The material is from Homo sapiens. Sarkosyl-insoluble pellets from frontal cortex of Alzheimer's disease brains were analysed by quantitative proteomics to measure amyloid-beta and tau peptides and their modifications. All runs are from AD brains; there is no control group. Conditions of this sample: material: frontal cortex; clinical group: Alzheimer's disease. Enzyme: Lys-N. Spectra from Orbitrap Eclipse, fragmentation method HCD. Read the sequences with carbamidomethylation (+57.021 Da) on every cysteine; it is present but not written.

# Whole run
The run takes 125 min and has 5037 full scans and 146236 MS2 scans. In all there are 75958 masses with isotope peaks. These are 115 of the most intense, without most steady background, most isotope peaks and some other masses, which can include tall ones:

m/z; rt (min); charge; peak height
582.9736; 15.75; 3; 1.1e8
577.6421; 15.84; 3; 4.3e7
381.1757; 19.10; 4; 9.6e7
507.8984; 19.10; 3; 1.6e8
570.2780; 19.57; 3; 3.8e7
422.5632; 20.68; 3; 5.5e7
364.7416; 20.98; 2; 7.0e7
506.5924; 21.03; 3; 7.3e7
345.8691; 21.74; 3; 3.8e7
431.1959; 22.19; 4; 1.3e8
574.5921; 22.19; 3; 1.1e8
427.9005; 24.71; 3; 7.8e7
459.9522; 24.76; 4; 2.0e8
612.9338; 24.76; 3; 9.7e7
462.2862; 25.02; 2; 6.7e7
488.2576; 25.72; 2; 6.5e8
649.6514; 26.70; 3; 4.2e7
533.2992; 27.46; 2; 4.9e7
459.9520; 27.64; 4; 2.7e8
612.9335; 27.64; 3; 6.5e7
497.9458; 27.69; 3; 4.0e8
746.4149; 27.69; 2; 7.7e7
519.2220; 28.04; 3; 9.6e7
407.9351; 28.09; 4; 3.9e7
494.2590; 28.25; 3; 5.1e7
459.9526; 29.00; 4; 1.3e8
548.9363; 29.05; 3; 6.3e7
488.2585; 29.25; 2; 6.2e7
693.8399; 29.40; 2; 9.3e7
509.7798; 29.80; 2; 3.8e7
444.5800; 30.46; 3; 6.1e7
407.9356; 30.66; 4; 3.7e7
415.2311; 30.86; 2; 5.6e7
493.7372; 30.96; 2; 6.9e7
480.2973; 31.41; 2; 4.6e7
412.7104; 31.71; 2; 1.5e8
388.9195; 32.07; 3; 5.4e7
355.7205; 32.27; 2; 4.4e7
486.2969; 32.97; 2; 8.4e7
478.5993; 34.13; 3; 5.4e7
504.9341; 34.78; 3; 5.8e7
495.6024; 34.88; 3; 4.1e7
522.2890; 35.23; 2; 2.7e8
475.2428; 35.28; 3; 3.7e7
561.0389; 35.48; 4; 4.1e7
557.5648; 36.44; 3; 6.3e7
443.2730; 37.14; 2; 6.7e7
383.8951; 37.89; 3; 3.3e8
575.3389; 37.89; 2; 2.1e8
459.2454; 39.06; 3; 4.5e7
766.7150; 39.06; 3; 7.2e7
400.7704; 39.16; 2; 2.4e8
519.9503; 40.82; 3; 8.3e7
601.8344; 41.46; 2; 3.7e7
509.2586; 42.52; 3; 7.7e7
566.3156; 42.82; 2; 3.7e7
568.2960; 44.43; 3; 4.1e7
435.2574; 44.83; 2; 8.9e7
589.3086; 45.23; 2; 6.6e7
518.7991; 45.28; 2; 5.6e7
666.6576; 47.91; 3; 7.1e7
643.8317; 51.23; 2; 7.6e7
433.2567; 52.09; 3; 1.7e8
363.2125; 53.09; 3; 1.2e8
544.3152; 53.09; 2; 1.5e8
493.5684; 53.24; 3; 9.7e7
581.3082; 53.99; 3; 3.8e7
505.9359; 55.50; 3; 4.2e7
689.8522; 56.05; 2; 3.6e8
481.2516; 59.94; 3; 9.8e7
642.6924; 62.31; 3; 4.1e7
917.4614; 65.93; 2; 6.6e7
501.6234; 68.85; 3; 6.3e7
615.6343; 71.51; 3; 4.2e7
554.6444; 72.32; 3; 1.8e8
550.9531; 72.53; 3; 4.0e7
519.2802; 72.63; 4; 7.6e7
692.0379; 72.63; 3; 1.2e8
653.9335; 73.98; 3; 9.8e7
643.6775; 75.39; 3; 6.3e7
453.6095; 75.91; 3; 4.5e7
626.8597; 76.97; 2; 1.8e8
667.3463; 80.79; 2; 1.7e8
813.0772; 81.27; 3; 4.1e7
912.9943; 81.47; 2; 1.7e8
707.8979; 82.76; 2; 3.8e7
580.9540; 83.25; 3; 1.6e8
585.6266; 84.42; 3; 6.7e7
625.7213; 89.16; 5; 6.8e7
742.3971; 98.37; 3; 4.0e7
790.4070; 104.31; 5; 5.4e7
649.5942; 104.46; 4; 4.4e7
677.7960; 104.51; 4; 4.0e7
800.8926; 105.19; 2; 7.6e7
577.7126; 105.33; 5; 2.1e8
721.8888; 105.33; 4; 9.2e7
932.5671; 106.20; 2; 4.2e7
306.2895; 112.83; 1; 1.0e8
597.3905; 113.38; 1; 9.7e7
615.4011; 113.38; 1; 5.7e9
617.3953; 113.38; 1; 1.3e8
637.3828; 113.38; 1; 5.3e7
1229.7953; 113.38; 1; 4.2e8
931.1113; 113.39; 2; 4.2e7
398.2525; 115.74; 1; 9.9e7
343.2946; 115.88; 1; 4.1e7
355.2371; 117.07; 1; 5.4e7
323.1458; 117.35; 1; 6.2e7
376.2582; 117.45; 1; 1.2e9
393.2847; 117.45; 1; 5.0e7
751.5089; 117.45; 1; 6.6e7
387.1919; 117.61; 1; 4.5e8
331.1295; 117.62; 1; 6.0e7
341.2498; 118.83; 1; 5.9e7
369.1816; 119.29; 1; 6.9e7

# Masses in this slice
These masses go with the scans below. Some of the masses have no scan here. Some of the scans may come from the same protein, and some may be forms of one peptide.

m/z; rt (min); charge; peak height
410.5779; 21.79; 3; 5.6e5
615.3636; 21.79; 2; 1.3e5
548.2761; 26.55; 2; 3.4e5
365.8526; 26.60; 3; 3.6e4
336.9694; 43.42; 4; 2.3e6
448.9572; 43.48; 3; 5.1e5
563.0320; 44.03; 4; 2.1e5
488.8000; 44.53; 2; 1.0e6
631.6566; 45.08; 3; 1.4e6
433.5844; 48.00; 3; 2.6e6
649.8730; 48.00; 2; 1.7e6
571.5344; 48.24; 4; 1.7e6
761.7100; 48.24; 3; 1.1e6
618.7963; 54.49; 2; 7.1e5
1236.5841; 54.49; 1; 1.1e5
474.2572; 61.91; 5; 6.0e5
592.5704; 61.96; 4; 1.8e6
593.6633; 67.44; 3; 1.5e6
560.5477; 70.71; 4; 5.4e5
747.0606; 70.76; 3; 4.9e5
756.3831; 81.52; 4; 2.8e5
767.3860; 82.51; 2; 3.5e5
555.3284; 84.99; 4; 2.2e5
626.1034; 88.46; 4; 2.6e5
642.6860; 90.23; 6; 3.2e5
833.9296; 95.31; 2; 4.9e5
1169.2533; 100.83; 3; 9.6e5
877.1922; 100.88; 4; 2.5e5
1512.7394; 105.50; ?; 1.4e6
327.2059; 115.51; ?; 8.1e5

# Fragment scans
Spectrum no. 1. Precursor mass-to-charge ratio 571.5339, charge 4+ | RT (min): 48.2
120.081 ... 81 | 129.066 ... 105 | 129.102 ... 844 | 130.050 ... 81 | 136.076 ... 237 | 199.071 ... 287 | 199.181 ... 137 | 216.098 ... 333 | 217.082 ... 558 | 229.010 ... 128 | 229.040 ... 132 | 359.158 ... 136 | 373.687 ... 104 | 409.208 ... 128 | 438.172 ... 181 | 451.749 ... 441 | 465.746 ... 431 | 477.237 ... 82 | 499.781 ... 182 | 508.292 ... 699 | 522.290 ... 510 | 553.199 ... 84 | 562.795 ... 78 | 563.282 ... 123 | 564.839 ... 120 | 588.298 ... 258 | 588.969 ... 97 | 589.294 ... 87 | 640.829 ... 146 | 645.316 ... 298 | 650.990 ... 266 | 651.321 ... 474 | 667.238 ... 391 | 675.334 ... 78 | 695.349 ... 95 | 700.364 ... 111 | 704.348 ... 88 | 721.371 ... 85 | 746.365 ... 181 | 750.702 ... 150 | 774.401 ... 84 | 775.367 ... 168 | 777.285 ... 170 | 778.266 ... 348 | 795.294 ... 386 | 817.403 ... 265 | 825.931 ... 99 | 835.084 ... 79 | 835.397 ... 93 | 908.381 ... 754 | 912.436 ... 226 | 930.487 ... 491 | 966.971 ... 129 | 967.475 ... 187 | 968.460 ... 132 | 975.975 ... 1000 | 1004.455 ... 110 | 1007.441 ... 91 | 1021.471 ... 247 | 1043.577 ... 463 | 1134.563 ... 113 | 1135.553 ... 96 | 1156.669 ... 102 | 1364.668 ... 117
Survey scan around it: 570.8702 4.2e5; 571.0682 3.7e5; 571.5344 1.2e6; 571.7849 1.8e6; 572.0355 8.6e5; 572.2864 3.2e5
Call: KDDTKSAALLLQNDHNADVQS
Estimated confidence: firm, 99%
Could also be: none in contention
Source protein: Ankyrin-2 (ANK2, Q01484)
Identified fragments: 359.158: b3; 588.298: b5; 675.334: b6; 746.365: b7; 373.687: b7++; 817.403: b8; 409.208: b8++; 930.487: b9; 465.746: b9++; 1043.577: b10; 522.290: b10++; 1156.669: b11; 825.931: b15++; 588.969: b16+++; 975.975: b18++; 650.990: b18+++; 216.098: y2-H2O; 217.082: y2-NH3; 966.971: b18-H2O++; 967.475: b18-NH3++; 438.172: int DHNA; 651.321: b18+++ iso1

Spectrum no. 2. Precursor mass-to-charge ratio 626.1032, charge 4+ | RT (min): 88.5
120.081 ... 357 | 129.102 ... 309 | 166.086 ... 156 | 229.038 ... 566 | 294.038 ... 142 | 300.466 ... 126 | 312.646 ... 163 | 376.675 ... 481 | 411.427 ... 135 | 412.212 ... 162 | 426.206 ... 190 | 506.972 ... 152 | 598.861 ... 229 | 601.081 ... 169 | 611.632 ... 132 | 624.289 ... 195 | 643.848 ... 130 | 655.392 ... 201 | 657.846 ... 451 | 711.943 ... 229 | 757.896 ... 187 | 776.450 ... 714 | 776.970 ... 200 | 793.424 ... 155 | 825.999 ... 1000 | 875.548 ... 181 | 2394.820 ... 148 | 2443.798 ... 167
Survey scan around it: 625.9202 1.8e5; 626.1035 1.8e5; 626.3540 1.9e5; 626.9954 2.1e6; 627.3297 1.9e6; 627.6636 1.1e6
Call: ARSGHDQVVELLLERGAPLLART
Estimated confidence: good, 90%
Could also be: none in contention
Source protein: Ankyrin-2 (ANK2, Q01484)
Identified fragments: 598.861: y11++; 655.392: y12++; 711.943: y13++; 776.450: y14++; 825.999: y15++; 875.548: y16++; 624.289: b6; 312.646: b6++; 376.675: b7++; 426.206: b8++

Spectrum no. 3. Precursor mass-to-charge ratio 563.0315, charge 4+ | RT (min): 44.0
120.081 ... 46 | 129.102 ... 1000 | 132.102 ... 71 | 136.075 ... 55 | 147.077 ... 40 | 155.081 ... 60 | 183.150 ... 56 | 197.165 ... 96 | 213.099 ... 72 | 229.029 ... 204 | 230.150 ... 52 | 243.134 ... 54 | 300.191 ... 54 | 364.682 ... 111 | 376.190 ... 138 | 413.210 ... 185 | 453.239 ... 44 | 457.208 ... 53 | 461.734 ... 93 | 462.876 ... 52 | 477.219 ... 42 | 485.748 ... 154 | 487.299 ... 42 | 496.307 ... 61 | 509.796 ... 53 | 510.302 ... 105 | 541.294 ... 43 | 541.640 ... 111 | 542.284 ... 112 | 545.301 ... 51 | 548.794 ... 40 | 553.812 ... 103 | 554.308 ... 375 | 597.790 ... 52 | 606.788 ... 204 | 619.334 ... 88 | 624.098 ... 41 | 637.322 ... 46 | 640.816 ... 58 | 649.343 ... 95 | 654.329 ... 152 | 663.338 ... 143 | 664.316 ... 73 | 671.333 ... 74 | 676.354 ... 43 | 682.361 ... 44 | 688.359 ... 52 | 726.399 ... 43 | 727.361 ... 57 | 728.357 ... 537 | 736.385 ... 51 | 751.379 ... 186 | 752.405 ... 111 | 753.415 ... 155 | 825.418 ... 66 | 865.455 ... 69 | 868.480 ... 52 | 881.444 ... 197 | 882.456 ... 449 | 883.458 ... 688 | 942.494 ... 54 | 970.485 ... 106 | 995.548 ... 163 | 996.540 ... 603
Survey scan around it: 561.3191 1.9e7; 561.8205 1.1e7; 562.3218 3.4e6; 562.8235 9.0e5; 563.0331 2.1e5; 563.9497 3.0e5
Call: KQGGRCSPVPGLSSSPSGSPLHG
Estimated confidence: tentative, 60%
Could also be: none in contention
Source protein: BCAS3 microtubule associated cell migration factor (BCAS3, Q9H6U6), if the peptide is right
Identified fragments: 213.099: y2; 654.329: y7; 751.379: y8; 376.190: y8++; 970.485: b9; 485.748: b9++; 619.334: b12++; 120.081: b2-H2O++; 942.494: a9

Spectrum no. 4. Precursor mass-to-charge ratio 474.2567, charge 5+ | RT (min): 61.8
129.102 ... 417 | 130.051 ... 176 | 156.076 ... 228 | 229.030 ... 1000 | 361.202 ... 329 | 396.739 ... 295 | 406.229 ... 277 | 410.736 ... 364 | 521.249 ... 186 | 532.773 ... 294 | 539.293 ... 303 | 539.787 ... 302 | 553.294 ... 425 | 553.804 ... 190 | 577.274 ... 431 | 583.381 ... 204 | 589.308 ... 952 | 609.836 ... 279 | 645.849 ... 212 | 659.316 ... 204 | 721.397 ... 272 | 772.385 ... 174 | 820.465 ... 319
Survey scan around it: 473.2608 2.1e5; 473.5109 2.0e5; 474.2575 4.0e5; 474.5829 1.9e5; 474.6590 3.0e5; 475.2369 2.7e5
Call: KEGHVGLVQELLGRGSSVDSATK
Estimated confidence: good, 90%
Could also be: none in contention
Source protein: Ankyrin-2 (ANK2, Q01484)
Identified fragments: 406.229: y4; 521.249: y5; 532.773: y11++; 589.308: y12++; 645.849: y13++; 721.397: b7; 361.202: b7++; 820.465: b8; 410.736: b8++; 539.293: b10++; 129.102: y1-H2O

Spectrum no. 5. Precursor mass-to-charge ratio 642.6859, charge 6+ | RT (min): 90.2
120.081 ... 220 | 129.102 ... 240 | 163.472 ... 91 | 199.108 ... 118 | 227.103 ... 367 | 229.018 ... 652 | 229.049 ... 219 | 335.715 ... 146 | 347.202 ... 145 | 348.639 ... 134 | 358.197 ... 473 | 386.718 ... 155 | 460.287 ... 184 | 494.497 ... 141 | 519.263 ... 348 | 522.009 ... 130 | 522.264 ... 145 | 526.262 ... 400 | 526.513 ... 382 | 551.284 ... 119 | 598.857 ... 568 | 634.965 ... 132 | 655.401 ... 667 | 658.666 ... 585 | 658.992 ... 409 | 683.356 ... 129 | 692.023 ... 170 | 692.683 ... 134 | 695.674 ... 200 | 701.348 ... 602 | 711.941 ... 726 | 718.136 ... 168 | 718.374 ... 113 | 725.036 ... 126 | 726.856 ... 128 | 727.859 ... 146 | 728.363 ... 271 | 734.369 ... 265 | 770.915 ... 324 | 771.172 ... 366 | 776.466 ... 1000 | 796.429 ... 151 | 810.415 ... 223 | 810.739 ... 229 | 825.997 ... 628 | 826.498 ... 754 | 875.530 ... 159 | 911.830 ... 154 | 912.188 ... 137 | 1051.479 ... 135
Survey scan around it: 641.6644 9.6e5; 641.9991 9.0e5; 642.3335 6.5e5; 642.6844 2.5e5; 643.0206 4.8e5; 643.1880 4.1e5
Relative to scan 2, the neutral mass is about 1349.69 Da heavier. Recurring here: scan 2's y11++, y12++, y13++, y14++, y15++ and y16++.
Call: KTRDGLTPLHCAARSGHDQVVELLLERGAPLLART
Estimated confidence: good, 90%
Could also be: none in contention
Source protein: Ankyrin-2 (ANK2, Q01484)
Identified fragments: 347.202: y3; 460.287: y4; 335.715: y6++; 598.857: y11++; 655.401: y12++; 711.941: y13++; 776.466: y14++; 825.997: y15++; 875.530: y16++; 386.718: b7++; 658.666: b18+++; 701.348: b19+++; 734.369: b20+++; 810.415: b22+++; 199.108: int TP; 826.498: y15++ iso1

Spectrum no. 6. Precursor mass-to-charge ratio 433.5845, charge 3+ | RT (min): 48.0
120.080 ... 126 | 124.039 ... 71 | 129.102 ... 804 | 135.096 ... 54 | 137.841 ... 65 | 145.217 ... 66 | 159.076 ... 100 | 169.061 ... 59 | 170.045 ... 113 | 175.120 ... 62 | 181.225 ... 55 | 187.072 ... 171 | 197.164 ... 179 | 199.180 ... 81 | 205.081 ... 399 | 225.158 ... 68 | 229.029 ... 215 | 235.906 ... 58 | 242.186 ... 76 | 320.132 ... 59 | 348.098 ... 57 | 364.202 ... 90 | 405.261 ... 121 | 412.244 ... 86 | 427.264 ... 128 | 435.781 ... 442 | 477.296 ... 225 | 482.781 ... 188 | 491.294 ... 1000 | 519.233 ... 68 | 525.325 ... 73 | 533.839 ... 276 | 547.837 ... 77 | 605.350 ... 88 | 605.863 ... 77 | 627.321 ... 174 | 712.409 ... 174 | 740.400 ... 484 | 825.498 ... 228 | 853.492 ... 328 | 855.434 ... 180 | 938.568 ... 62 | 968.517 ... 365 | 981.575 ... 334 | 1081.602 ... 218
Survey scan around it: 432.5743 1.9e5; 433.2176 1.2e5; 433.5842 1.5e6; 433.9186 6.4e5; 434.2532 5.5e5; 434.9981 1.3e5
Call: KLLLDRGGQIDA
Estimated confidence: good, 90%
Could also be: none in contention
Source protein: Ankyrin-2 (ANK2, Q01484)
Identified fragments: 205.081: y2; 242.186: b2; 427.264: b8++; 981.575: b9; 491.294: b9++; 547.837: b10++; 605.350: b11++; 187.072: y2-H2O; 225.158: b2-NH3; 482.781: b9-NH3++

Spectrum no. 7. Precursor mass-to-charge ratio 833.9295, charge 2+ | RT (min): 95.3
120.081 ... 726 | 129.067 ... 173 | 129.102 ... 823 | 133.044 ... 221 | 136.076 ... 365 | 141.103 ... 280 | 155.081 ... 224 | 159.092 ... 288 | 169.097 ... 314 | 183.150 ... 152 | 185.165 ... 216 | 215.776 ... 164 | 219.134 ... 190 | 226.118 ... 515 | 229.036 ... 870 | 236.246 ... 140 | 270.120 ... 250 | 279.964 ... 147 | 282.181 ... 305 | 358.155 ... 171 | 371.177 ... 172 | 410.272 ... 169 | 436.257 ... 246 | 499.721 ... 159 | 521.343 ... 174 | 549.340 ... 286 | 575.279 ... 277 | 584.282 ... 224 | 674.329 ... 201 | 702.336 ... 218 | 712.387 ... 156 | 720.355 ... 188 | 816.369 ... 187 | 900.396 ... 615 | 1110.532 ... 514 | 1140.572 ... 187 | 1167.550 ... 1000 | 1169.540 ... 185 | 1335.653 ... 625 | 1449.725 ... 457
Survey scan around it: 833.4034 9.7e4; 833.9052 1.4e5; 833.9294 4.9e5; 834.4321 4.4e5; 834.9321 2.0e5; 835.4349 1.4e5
Call: KTFDTFCPLGPALVT
Estimated confidence: good, 90%
Could also be: none in contention
Source protein: Oxaloacetate tautomerase FAHD2B, mitochondrial (FAHD2B, Q6P2I3) (or a close relative)
Identified fragments: 219.134: y2; 900.396: b7; 1110.532: b9; 1167.550: b10; 584.282: b10++; 1335.653: b12; 575.279: b5-H2O; 226.118: int GPA; 282.181: int PAL; 371.177: int CPL; 436.257: int PLGPA; 549.340: int PLGPAL; 120.081: immonium F; 133.044: immonium C(cam)

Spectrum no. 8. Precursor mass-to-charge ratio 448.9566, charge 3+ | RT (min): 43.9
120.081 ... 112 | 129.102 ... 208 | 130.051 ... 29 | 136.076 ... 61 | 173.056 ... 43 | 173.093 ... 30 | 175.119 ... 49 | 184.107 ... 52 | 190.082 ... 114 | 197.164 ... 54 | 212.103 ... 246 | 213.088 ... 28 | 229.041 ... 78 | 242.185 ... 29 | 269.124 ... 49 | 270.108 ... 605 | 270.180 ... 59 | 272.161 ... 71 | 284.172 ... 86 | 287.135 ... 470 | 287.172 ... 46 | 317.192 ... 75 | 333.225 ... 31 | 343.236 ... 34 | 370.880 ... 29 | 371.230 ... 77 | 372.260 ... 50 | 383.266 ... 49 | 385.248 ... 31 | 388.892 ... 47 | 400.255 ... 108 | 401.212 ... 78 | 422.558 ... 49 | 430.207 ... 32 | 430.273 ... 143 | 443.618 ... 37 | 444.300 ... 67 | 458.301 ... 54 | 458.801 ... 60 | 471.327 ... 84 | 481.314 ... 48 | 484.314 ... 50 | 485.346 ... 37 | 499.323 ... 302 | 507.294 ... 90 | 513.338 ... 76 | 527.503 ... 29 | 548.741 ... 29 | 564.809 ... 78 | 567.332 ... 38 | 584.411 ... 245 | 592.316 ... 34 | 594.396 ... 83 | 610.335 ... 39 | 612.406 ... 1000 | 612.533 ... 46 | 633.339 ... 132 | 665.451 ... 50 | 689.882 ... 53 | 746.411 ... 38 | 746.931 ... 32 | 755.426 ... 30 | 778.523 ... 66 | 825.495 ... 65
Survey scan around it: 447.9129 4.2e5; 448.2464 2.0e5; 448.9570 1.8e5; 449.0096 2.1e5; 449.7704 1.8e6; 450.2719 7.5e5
Call: KVRLPALHIAAR
Estimated confidence: good, 90%
Could also be: none in contention
Source protein: Ankyrin-2 (ANK2, Q01484) (or a close relative)
Identified fragments: 175.119: y1; 317.192: y3; 430.273: y4; 567.332: y5; 284.172: y5++; 665.451: b6; 333.225: b6++; 778.523: b7; 458.301: b8++; 458.801: b8++ iso1
Likely also present: KTGIVLPNG (2+, m/z 449.77): 190.082: y2; 287.135: y3; 287.172: b3; 400.255: b4; 499.323: b5; 612.406: b6

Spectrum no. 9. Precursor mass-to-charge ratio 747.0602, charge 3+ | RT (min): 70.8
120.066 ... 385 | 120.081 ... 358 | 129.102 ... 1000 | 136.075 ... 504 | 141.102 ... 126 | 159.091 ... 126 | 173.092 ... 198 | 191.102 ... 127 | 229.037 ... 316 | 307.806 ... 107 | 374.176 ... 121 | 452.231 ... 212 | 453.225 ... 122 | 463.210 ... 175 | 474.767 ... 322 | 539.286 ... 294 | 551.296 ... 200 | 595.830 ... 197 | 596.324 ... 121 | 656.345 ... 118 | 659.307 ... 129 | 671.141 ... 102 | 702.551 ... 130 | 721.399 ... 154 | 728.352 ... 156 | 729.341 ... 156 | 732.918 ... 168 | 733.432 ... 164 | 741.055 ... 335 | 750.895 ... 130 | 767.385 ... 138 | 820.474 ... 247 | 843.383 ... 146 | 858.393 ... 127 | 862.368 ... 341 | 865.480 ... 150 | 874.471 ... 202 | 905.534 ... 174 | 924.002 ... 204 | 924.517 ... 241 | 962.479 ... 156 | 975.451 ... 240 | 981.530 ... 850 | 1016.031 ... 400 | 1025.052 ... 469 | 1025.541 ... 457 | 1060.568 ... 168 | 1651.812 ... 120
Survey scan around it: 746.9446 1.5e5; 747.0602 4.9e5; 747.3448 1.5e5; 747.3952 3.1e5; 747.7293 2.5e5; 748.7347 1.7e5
Against scan 4, the neutral mass is about 128.09 Da lighter. Recurring here: that scan's b7, b8 and b10++.
Call: KEGHVGLVQELLGRGSSVDSAT
Estimated confidence: firm, 99%
Could also be: none in contention
Source protein: Ankyrin-2 (ANK2, Q01484)
Identified fragments: 120.066: y1; 191.102: y2; 452.231: b4; 551.296: b5; 721.399: b7; 820.474: b8; 474.767: b9++; 539.286: b10++; 595.830: b11++; 874.471: b17++; 924.002: b18++; 981.530: b19++; 1025.052: b20++; 1060.568: b21++; 173.092: y2-H2O; 750.895: y15-H2O++; 865.480: b17-H2O++; 1016.031: b20-H2O++; 741.055: prec-H2O+++

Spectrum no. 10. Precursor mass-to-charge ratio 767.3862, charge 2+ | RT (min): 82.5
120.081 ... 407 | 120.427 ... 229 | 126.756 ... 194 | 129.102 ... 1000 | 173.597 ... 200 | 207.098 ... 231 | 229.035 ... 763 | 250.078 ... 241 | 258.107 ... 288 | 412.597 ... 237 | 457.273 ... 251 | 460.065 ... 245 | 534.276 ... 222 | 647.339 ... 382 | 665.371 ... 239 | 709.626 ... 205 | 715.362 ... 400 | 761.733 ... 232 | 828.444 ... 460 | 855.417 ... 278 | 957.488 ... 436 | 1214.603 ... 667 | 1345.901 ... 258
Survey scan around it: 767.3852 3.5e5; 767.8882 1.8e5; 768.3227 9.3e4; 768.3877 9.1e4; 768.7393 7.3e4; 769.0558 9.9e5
Call: KSAGLEEIEQELTS
Estimated confidence: good, 90%
Could also be: none in contention
Source protein: BCAS3 microtubule associated cell migration factor (BCAS3, Q9H6U6)
Identified fragments: 207.098: y2; 457.273: b5; 715.362: b7; 828.444: b8; 957.488: b9; 1214.603: b11; 534.276: b10-H2O++

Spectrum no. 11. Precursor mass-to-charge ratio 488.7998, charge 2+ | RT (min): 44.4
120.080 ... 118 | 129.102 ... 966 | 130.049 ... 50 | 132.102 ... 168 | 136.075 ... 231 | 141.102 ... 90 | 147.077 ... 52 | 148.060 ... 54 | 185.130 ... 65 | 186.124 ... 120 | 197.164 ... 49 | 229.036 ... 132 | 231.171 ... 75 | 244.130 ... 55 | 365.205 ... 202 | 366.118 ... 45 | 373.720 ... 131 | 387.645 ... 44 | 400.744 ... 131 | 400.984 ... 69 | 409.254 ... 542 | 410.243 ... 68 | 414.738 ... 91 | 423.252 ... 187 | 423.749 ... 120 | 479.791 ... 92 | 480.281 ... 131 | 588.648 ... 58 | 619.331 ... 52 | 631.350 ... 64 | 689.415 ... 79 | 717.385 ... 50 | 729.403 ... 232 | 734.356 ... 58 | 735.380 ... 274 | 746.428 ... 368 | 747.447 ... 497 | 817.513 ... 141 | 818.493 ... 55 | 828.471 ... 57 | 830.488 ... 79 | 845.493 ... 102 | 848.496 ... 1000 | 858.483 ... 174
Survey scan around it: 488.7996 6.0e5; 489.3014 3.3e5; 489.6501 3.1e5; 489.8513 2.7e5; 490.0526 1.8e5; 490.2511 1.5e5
Call: KTVRFNVL
Estimated confidence: good, 95%
Could also be: none in contention
Source protein: Small ribosomal subunit protein uS17 (RPS11, P62280)
Identified fragments: 132.102: y1; 231.171: y2; 747.447: y6; 848.496: y7; 746.428: b6; 373.720: b6++; 845.493: b7; 423.252: b7++; 631.350: y5-NH3; 830.488: y7-H2O; 729.403: b6-NH3; 365.205: b6-NH3++; 828.471: b7-NH3; 414.738: b7-NH3++; 479.791: prec-H2O++; 480.281: prec-NH3++; 120.080: immonium F

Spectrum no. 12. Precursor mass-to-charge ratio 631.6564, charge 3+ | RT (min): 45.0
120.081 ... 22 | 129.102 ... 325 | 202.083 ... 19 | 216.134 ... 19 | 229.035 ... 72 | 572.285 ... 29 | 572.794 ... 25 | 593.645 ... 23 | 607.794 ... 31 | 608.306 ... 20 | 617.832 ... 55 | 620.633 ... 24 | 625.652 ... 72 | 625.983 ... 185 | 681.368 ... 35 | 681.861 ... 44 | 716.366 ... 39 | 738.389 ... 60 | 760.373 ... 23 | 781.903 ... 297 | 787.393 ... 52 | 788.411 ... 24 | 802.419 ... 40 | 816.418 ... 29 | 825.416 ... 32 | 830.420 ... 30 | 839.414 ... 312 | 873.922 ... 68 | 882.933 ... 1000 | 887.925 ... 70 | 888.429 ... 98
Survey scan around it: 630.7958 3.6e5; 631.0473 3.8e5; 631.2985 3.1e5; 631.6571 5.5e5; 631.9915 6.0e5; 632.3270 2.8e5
Call: KSDSNASFLRAARAGNLD
Estimated confidence: good, 90%
Could also be: none in contention
Source protein: Ankyrin-2 (ANK2, Q01484)
Identified fragments: 716.366: y7; 681.368: y13++; 781.903: y15++; 839.414: y16++; 882.933: y17++; 216.134: b2; 738.389: b14++; 830.420: y16-H2O++; 873.922: y17-H2O++; 625.652: prec-H2O+++; 625.983: prec-NH3+++; 202.083: int SN; 120.081: immonium F

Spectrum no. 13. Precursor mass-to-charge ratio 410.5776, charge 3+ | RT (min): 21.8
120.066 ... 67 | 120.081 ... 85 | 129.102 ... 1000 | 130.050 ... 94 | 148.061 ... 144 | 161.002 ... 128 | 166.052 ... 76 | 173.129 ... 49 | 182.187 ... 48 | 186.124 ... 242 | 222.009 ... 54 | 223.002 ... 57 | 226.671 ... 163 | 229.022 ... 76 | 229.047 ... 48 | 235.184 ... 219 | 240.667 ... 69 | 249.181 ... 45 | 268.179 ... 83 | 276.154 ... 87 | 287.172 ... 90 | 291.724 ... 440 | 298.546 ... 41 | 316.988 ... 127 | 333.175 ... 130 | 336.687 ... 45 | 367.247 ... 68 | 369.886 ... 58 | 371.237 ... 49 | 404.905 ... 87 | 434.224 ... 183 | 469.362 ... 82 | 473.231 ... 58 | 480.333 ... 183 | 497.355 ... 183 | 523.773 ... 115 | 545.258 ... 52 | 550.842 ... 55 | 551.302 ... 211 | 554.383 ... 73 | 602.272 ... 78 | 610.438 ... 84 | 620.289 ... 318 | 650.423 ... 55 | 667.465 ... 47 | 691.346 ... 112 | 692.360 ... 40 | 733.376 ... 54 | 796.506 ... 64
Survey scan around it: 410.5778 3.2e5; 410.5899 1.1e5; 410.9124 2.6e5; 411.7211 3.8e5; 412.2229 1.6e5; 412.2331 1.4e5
Call: KRVLLGETGKE
Estimated confidence: firm, 99%
Could also be: none in contention
Source protein: Small ribosomal subunit protein uS17 (RPS11, P62280)
Identified fragments: 148.061: y1; 276.154: y2; 333.175: y3; 434.224: y4; 620.289: y6; 733.376: y7; 497.355: b4; 249.181: b4++; 610.438: b5; 667.465: b6; 796.506: b7; 130.050: y1-H2O; 545.258: y5-H2O; 602.272: y6-H2O; 268.179: b2-NH3; 367.247: b3-NH3; 480.333: b4-NH3; 240.667: b4-NH3++; 469.362: a4; 404.905: prec-NH3+++; 287.172: int TGK

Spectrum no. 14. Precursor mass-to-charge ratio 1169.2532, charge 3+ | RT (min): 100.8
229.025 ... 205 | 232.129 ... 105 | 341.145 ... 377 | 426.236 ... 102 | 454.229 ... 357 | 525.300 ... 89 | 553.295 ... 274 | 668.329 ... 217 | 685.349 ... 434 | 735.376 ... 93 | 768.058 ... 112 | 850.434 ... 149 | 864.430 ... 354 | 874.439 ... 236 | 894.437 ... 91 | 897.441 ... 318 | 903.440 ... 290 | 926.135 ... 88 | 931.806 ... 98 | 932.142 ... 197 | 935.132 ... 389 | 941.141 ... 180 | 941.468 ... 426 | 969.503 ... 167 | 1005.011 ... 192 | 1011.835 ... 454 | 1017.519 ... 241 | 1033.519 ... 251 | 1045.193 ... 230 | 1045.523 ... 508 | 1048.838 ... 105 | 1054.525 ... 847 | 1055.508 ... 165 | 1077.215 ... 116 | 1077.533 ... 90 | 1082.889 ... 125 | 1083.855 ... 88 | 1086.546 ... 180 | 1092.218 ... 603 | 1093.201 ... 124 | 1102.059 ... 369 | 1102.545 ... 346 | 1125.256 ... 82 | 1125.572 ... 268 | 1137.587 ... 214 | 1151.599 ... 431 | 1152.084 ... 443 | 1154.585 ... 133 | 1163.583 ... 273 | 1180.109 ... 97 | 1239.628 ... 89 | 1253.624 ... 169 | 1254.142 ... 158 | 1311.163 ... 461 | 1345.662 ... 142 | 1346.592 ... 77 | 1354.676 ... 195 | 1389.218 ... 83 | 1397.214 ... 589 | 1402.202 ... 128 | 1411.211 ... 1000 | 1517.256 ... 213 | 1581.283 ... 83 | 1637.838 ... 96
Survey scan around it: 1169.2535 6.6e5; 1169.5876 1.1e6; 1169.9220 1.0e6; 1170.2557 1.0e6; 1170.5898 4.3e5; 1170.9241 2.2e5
Call: [Acetyl]-AATDIARQVGEGCRTVPLAGHVGFDSLPDQLVN
Estimated confidence: good, 90%
Could also be: none in contention
Source protein: Septin-6 (SEPTIN6, Q14141)
Identified fragments: 232.129: y2; 685.349: y6; 1154.585: b11; 864.430: b16++; 969.503: b18++; 1005.011: b19++; 1033.519: b20++; 1102.059: b21++; 1151.599: b22++; 1180.109: b23++; 1253.624: b24++; 1311.163: b25++; 1354.676: b26++; 1411.211: b27++; 1517.256: b29++; 1581.283: b30++; 1637.838: b31++; 668.329: y6-NH3; 1345.662: b26-H2O++; 1402.202: b27-H2O++; 1163.583: prec-NH3+++; 341.145: int PDQ; 454.229: int LPDQ

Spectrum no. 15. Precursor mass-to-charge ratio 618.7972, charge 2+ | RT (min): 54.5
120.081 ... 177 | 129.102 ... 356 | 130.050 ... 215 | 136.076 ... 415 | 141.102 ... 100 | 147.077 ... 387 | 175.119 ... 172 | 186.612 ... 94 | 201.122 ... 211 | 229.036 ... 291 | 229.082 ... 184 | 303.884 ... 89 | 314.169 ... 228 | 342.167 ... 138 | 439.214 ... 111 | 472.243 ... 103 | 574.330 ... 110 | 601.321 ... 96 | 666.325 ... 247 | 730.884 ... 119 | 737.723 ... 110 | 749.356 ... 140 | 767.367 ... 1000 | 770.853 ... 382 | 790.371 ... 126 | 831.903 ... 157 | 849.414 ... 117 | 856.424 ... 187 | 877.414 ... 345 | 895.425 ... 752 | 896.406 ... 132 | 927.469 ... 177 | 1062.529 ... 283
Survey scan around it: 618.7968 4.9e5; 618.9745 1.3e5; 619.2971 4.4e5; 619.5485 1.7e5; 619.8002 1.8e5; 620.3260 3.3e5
Call: [Acetyl]-ADIQTERAYQ
Estimated confidence: firm, 99%
Could also be: none in contention
Source protein: Small ribosomal subunit protein uS17 (RPS11, P62280)
Identified fragments: 147.077: y1; 666.325: y5; 767.367: y6; 895.425: y7; 229.082: b2; 342.167: b3; 856.424: b7; 927.469: b8; 130.050: y1-NH3; 749.356: y6-H2O; 877.414: y7-H2O; 439.214: y7-H2O++; 314.169: a3; 472.243: int IQTE; 136.076: immonium Y

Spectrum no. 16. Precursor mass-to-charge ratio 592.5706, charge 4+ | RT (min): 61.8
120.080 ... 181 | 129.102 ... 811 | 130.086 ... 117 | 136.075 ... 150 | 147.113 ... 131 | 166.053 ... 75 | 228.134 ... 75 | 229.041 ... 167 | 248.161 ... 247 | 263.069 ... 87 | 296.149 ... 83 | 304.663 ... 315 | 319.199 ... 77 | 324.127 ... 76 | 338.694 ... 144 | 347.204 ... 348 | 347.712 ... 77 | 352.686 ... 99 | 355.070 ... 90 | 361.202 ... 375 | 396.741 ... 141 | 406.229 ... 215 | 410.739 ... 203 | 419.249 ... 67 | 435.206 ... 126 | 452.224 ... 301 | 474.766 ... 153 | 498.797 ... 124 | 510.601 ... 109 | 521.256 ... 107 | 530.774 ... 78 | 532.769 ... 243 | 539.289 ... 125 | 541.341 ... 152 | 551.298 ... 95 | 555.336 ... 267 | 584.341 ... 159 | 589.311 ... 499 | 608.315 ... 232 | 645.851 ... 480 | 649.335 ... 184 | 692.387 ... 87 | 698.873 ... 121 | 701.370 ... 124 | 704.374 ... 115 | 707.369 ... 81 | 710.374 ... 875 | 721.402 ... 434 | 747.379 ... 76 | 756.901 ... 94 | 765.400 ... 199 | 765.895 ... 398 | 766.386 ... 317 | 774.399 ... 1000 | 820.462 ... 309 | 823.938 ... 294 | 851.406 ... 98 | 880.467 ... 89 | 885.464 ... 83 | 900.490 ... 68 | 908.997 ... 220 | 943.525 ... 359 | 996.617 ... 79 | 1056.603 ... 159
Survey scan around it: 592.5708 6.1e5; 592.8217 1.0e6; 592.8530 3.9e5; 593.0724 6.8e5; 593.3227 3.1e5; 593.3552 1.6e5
Same neutral mass as scan 4, in a different charge state and at about the same time. Shared peaks include scan 4's b8, b8++, b10++, y4, y5, y11++, y12++ and y13++.
Call: KEGHVGLVQELLGRGSSVDSATK
Estimated confidence: firm, 99%
Could also be: none in contention
Source protein: Ankyrin-2 (ANK2, Q01484)
Identified fragments: 147.113: y1; 248.161: y2; 319.199: y3; 406.229: y4; 521.256: y5; 707.369: y7; 851.406: y9; 532.769: y11++; 589.311: y12++; 645.851: y13++; 710.374: y14++; 774.399: y15++; 823.938: y16++; 880.467: y17++; 908.997: y18++; 452.224: b4; 551.298: b5; 608.315: b6; 304.663: b6++; 721.402: b7; 361.202: b7++; 820.462: b8; 410.739: b8++; 474.766: b9++; 539.289: b10++; 129.102: y1-H2O; 130.086: y1-NH3; 701.370: y14-H2O++; 765.400: y15-H2O++; 765.895: y15-NH3++; 900.490: y18-NH3++; 435.206: b4-NH3; 296.149: b6-NH3++; 704.374: b7-NH3; 352.686: b7-NH3++; 530.774: b10-NH3++; 228.134: int VQ; 324.127: int EGH

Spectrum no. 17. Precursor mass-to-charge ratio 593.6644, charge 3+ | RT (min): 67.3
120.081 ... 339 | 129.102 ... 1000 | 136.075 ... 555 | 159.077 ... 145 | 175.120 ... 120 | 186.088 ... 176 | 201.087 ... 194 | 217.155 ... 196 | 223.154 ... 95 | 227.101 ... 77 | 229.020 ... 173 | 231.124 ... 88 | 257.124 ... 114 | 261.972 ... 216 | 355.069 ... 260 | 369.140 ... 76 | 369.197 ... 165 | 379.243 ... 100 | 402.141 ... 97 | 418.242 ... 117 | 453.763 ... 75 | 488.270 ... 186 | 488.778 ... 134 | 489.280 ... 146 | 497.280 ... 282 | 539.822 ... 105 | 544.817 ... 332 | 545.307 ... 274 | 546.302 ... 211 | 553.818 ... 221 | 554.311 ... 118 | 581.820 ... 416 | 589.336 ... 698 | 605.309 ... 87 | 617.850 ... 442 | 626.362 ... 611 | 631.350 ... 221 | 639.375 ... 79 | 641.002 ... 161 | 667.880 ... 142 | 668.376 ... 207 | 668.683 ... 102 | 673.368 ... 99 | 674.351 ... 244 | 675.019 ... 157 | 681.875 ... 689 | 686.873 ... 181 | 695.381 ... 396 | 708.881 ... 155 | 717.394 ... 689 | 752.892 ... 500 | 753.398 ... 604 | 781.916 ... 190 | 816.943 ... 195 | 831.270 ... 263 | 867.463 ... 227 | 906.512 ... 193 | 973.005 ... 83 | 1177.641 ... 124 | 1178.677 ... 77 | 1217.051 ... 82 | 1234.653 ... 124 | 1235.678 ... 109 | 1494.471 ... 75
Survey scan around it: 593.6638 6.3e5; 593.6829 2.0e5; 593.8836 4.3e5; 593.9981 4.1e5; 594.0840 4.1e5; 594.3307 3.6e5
Call: KGNTALHIASLAGQAEVV
Estimated confidence: firm, 99%
Could also be: none in contention
Source protein: Ankyrin-2 (ANK2, Q01484) (or a close relative)
Identified fragments: 217.155: y2; 418.242: b8++; 906.512: b9; 453.763: b9++; 497.280: b10++; 553.818: b11++; 589.336: b12++; 617.850: b13++; 681.875: b14++; 717.394: b15++; 781.916: b16++; 816.943: y17-H2O++; 488.270: b10-H2O++; 544.817: b11-H2O++; 545.307: b11-NH3++; 673.368: b14-NH3++; 708.881: b15-NH3++; 257.124: int AGQ

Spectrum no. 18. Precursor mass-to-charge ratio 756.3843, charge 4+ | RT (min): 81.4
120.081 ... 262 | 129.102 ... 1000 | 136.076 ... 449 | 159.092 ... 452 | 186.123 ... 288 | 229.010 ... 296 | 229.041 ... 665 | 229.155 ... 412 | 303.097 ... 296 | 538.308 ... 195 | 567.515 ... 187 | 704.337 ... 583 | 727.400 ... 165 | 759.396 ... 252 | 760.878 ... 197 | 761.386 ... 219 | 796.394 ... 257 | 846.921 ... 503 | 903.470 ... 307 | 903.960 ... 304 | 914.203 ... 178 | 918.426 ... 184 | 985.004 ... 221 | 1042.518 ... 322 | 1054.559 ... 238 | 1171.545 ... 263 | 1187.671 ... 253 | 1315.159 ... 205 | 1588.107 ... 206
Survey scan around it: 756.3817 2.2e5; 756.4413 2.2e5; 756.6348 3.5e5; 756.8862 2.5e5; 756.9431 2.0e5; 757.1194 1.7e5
Call: KAPVDDVTLDYLTALHVAAHCGHYRVT
Estimated confidence: good, 90%
Could also be: none in contention
Source protein: Ankyrin-2 (ANK2, Q01484)
Identified fragments: 538.308: y4; 1171.545: y10; 704.337: y12++; 760.878: y13++; 796.394: y14++; 846.921: y15++; 903.470: y16++; 985.004: y17++; 1042.518: y18++; 1054.559: b10; 136.076: immonium Y; 761.386: y13++ iso1

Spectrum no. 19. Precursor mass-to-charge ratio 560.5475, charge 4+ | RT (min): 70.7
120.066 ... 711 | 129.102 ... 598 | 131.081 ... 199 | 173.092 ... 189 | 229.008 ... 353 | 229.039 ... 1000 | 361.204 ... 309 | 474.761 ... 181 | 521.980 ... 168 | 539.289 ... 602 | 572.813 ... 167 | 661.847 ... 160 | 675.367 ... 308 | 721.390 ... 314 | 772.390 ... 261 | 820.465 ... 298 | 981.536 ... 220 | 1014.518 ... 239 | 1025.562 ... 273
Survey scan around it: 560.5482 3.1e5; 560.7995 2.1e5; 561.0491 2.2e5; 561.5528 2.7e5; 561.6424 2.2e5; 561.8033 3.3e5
Same neutral mass as scan 9, at another charge and at about the same time. The peaks in common include scan 9's b7, b8, b9++, b10++, b19++ and y1.
Call: KEGHVGLVQELLGRGSSVDSAT
Estimated confidence: good, 90%
Could also be: none in contention
Source protein: Ankyrin-2 (ANK2, Q01484)
Identified fragments: 120.066: y1; 721.390: b7; 361.204: b7++; 820.465: b8; 474.761: b9++; 539.289: b10++; 981.536: b19++; 173.092: y2-H2O

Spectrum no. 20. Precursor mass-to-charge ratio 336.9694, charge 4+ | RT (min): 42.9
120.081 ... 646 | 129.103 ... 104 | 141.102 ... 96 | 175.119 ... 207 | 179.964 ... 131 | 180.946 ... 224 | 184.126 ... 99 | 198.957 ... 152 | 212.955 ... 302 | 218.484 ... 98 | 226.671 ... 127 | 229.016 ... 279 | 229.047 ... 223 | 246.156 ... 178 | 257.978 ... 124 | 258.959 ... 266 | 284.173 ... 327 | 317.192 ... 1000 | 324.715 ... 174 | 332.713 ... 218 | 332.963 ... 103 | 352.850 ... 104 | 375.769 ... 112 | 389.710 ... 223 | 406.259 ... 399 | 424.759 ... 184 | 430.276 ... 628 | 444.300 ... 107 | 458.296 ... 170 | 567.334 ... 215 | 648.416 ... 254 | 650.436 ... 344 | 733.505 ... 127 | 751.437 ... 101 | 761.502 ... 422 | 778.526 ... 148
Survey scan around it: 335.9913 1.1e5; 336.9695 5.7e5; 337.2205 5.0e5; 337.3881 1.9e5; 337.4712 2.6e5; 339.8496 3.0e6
Same neutral mass as scan 8, in a different charge state. The peaks in common include that scan's b7, b8++, y1, y3, y4, y5 and y5++.
Call: KVRLPALHIAAR
Estimated confidence: firm, 99%
Could also be: none in contention
Source protein: Ankyrin-2 (ANK2, Q01484) (or a close relative)
Identified fragments: 175.119: y1; 246.156: y2; 317.192: y3; 430.276: y4; 567.334: y5; 284.173: y5++; 424.759: y8++; 406.259: y11+++; 778.526: b7; 458.296: b8++; 184.126: b3-NH3++; 648.416: b6-NH3; 324.715: b6-NH3++; 761.502: b7-NH3; 332.713: prec-NH3++++; 332.963: prec-NH3++++ iso1

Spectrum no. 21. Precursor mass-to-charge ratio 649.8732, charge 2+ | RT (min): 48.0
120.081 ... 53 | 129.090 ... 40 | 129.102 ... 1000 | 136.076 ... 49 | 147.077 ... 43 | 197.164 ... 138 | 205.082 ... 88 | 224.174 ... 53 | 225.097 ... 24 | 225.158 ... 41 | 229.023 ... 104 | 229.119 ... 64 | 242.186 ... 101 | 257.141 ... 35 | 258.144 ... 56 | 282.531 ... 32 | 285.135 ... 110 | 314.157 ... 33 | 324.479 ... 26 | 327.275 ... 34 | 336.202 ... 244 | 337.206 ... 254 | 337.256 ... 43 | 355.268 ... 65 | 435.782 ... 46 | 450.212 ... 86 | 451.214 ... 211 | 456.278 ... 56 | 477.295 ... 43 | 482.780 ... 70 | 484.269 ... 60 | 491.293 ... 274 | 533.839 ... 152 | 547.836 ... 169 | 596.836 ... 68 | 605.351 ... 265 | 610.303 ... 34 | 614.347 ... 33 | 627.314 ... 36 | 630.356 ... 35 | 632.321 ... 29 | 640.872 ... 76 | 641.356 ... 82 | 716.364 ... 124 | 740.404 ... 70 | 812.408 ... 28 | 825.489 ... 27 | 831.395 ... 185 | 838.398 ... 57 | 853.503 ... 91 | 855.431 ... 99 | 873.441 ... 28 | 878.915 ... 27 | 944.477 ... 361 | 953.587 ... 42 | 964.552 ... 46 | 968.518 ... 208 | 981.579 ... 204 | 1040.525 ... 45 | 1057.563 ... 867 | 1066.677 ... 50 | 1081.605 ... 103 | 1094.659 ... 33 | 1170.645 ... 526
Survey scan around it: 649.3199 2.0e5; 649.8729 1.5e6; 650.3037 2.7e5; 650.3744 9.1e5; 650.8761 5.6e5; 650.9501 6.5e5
The same neutral mass as scan 6, at another charge and at about the same time. Shared peaks include scan 6's b2, b9, b9++, b10++, b11++ and y2.
Call: KLLLDRGGQIDA
Estimated confidence: firm, 99%
Could also be: none in contention
Source protein: Ankyrin-2 (ANK2, Q01484)
Identified fragments: 205.082: y2; 716.364: y7; 831.395: y8; 944.477: y9; 1057.563: y10; 1170.645: y11; 242.186: b2; 355.268: b3; 981.579: b9; 491.293: b9++; 1094.659: b10; 547.836: b10++; 605.351: b11++; 1040.525: y10-NH3; 224.174: b2-H2O; 225.158: b2-NH3; 337.256: b3-H2O; 964.552: b9-NH3; 482.780: b9-NH3++; 596.836: b11-NH3++; 327.275: a3; 953.587: a9; 1066.677: a10; 640.872: prec-H2O++; 641.356: prec-NH3++; 229.119: int LD

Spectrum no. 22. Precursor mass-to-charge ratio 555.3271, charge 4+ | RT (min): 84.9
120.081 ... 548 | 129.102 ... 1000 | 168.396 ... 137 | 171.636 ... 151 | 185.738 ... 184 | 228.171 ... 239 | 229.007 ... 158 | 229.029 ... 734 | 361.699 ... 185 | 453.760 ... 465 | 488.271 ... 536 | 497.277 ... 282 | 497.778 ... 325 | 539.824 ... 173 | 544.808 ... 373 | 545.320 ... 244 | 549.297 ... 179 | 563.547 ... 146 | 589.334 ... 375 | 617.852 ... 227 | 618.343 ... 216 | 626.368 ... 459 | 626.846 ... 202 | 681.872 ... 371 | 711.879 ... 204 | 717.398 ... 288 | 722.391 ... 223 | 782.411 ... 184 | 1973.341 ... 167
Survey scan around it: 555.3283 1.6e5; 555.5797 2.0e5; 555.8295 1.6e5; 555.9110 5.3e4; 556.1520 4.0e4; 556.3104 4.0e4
Relative to scan 17, this peptide measures about 439.31 Da heavier. The peaks in common include that scan's b9++, b10++, b12++, b13++, b14++ and b15++.
Call: KGNTALHIASLAGQAEVVKVLV
Estimated confidence: good, 90%
Could also be: none in contention
Source protein: Ankyrin-2 (ANK2, Q01484) (or a close relative)
Identified fragments: 545.320: y16+++; 722.391: b7; 361.699: b7++; 453.760: b9++; 497.277: b10++; 589.334: b12++; 617.852: b13++; 681.872: b14++; 717.398: b15++; 488.271: b10-H2O++; 544.808: b11-H2O++; 497.778: b10++ iso1

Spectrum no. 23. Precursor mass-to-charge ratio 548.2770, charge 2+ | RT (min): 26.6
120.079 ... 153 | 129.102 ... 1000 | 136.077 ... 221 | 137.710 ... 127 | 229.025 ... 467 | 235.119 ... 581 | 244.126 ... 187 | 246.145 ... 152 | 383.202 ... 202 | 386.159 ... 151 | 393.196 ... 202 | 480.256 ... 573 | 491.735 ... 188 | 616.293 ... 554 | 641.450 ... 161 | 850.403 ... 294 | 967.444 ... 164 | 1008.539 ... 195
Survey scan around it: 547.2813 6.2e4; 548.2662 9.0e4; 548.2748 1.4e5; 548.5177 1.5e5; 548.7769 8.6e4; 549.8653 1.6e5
Call: KDSVADPHNL
Estimated confidence: firm, 99%
Could also be: none in contention
Source protein: Oxaloacetate tautomerase FAHD2B, mitochondrial (FAHD2B, Q6P2I3) (or a close relative)
Identified fragments: 246.145: y2; 383.202: y3; 480.256: y4; 967.444: y9; 244.126: b2; 616.293: b6; 850.403: b8

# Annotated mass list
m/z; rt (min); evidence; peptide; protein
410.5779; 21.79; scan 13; KRVLLGETGKE; RPS11
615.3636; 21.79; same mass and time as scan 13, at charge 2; KRVLLGETGKE; RPS11
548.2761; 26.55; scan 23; KDSVADPHNL; FAHD2B (or a close relative)
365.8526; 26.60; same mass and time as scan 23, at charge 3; KDSVADPHNL; FAHD2B (or a close relative)
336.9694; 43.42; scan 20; KVRLPALHIAAR; ANK2 (or a close relative)
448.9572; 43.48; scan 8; KVRLPALHIAAR; ANK2 (or a close relative)
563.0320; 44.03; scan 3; KQGGRCSPVPGLSSSPSGSPLHG (uncertain); BCAS3, if the peptide is right
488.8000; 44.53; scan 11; KTVRFNVL; RPS11
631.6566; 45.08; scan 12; KSDSNASFLRAARAGNLD; ANK2
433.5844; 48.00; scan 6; KLLLDRGGQIDA; ANK2
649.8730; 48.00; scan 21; KLLLDRGGQIDA; ANK2
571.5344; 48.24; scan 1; KDDTKSAALLLQNDHNADVQS; ANK2
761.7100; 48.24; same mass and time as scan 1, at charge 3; KDDTKSAALLLQNDHNADVQS; ANK2
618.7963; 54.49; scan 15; [Acetyl]-ADIQTERAYQ; RPS11
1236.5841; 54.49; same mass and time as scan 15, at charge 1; [Acetyl]-ADIQTERAYQ; RPS11
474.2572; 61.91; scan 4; KEGHVGLVQELLGRGSSVDSATK; ANK2
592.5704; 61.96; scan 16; KEGHVGLVQELLGRGSSVDSATK; ANK2
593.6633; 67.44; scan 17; KGNTALHIASLAGQAEVV; ANK2 (or a close relative)
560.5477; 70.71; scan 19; KEGHVGLVQELLGRGSSVDSAT; ANK2
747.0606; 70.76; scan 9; KEGHVGLVQELLGRGSSVDSAT; ANK2
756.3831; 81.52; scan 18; KAPVDDVTLDYLTALHVAAHCGHYRVT; ANK2
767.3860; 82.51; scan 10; KSAGLEEIEQELTS; BCAS3
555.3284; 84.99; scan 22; KGNTALHIASLAGQAEVVKVLV; ANK2 (or a close relative)
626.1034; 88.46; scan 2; ARSGHDQVVELLLERGAPLLART; ANK2
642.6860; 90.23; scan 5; KTRDGLTPLHCAARSGHDQVVELLLERGAPLLART; ANK2
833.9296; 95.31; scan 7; KTFDTFCPLGPALVT; FAHD2B (or a close relative)
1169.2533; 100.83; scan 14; [Acetyl]-AATDIARQVGEGCRTVPLAGHVGFDSLPDQLVN; SEPTIN6
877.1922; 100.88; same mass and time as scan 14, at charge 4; [Acetyl]-AATDIARQVGEGCRTVPLAGHVGFDSLPDQLVN; SEPTIN6
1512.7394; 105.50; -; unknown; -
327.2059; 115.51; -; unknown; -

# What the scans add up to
- Scans 1, 2, 4, 5, 6, 8, 9, 12, 16, 17, 18, 19, 20, 21 and 22: 11 peptides of Ankyrin-2 (ANK2, Q01484). These scans cover residues 28-45, 73-117, 190-222, 283-329 and 355-381 of its 3957 residues. 3 of the peptides could also come from a close relative.
- Scans 7 and 23: 2 peptides of Oxaloacetate tautomerase FAHD2B, mitochondrial (FAHD2B, Q6P2I3). These scans cover residues 209-233 of its 314 residues. Each could also come from a close relative.
- Scans 11, 13 and 15: 3 peptides of Small ribosomal subunit protein uS17 (RPS11, P62280). These scans cover residues 2-11, 21-31 and 136-143 of its 158 residues.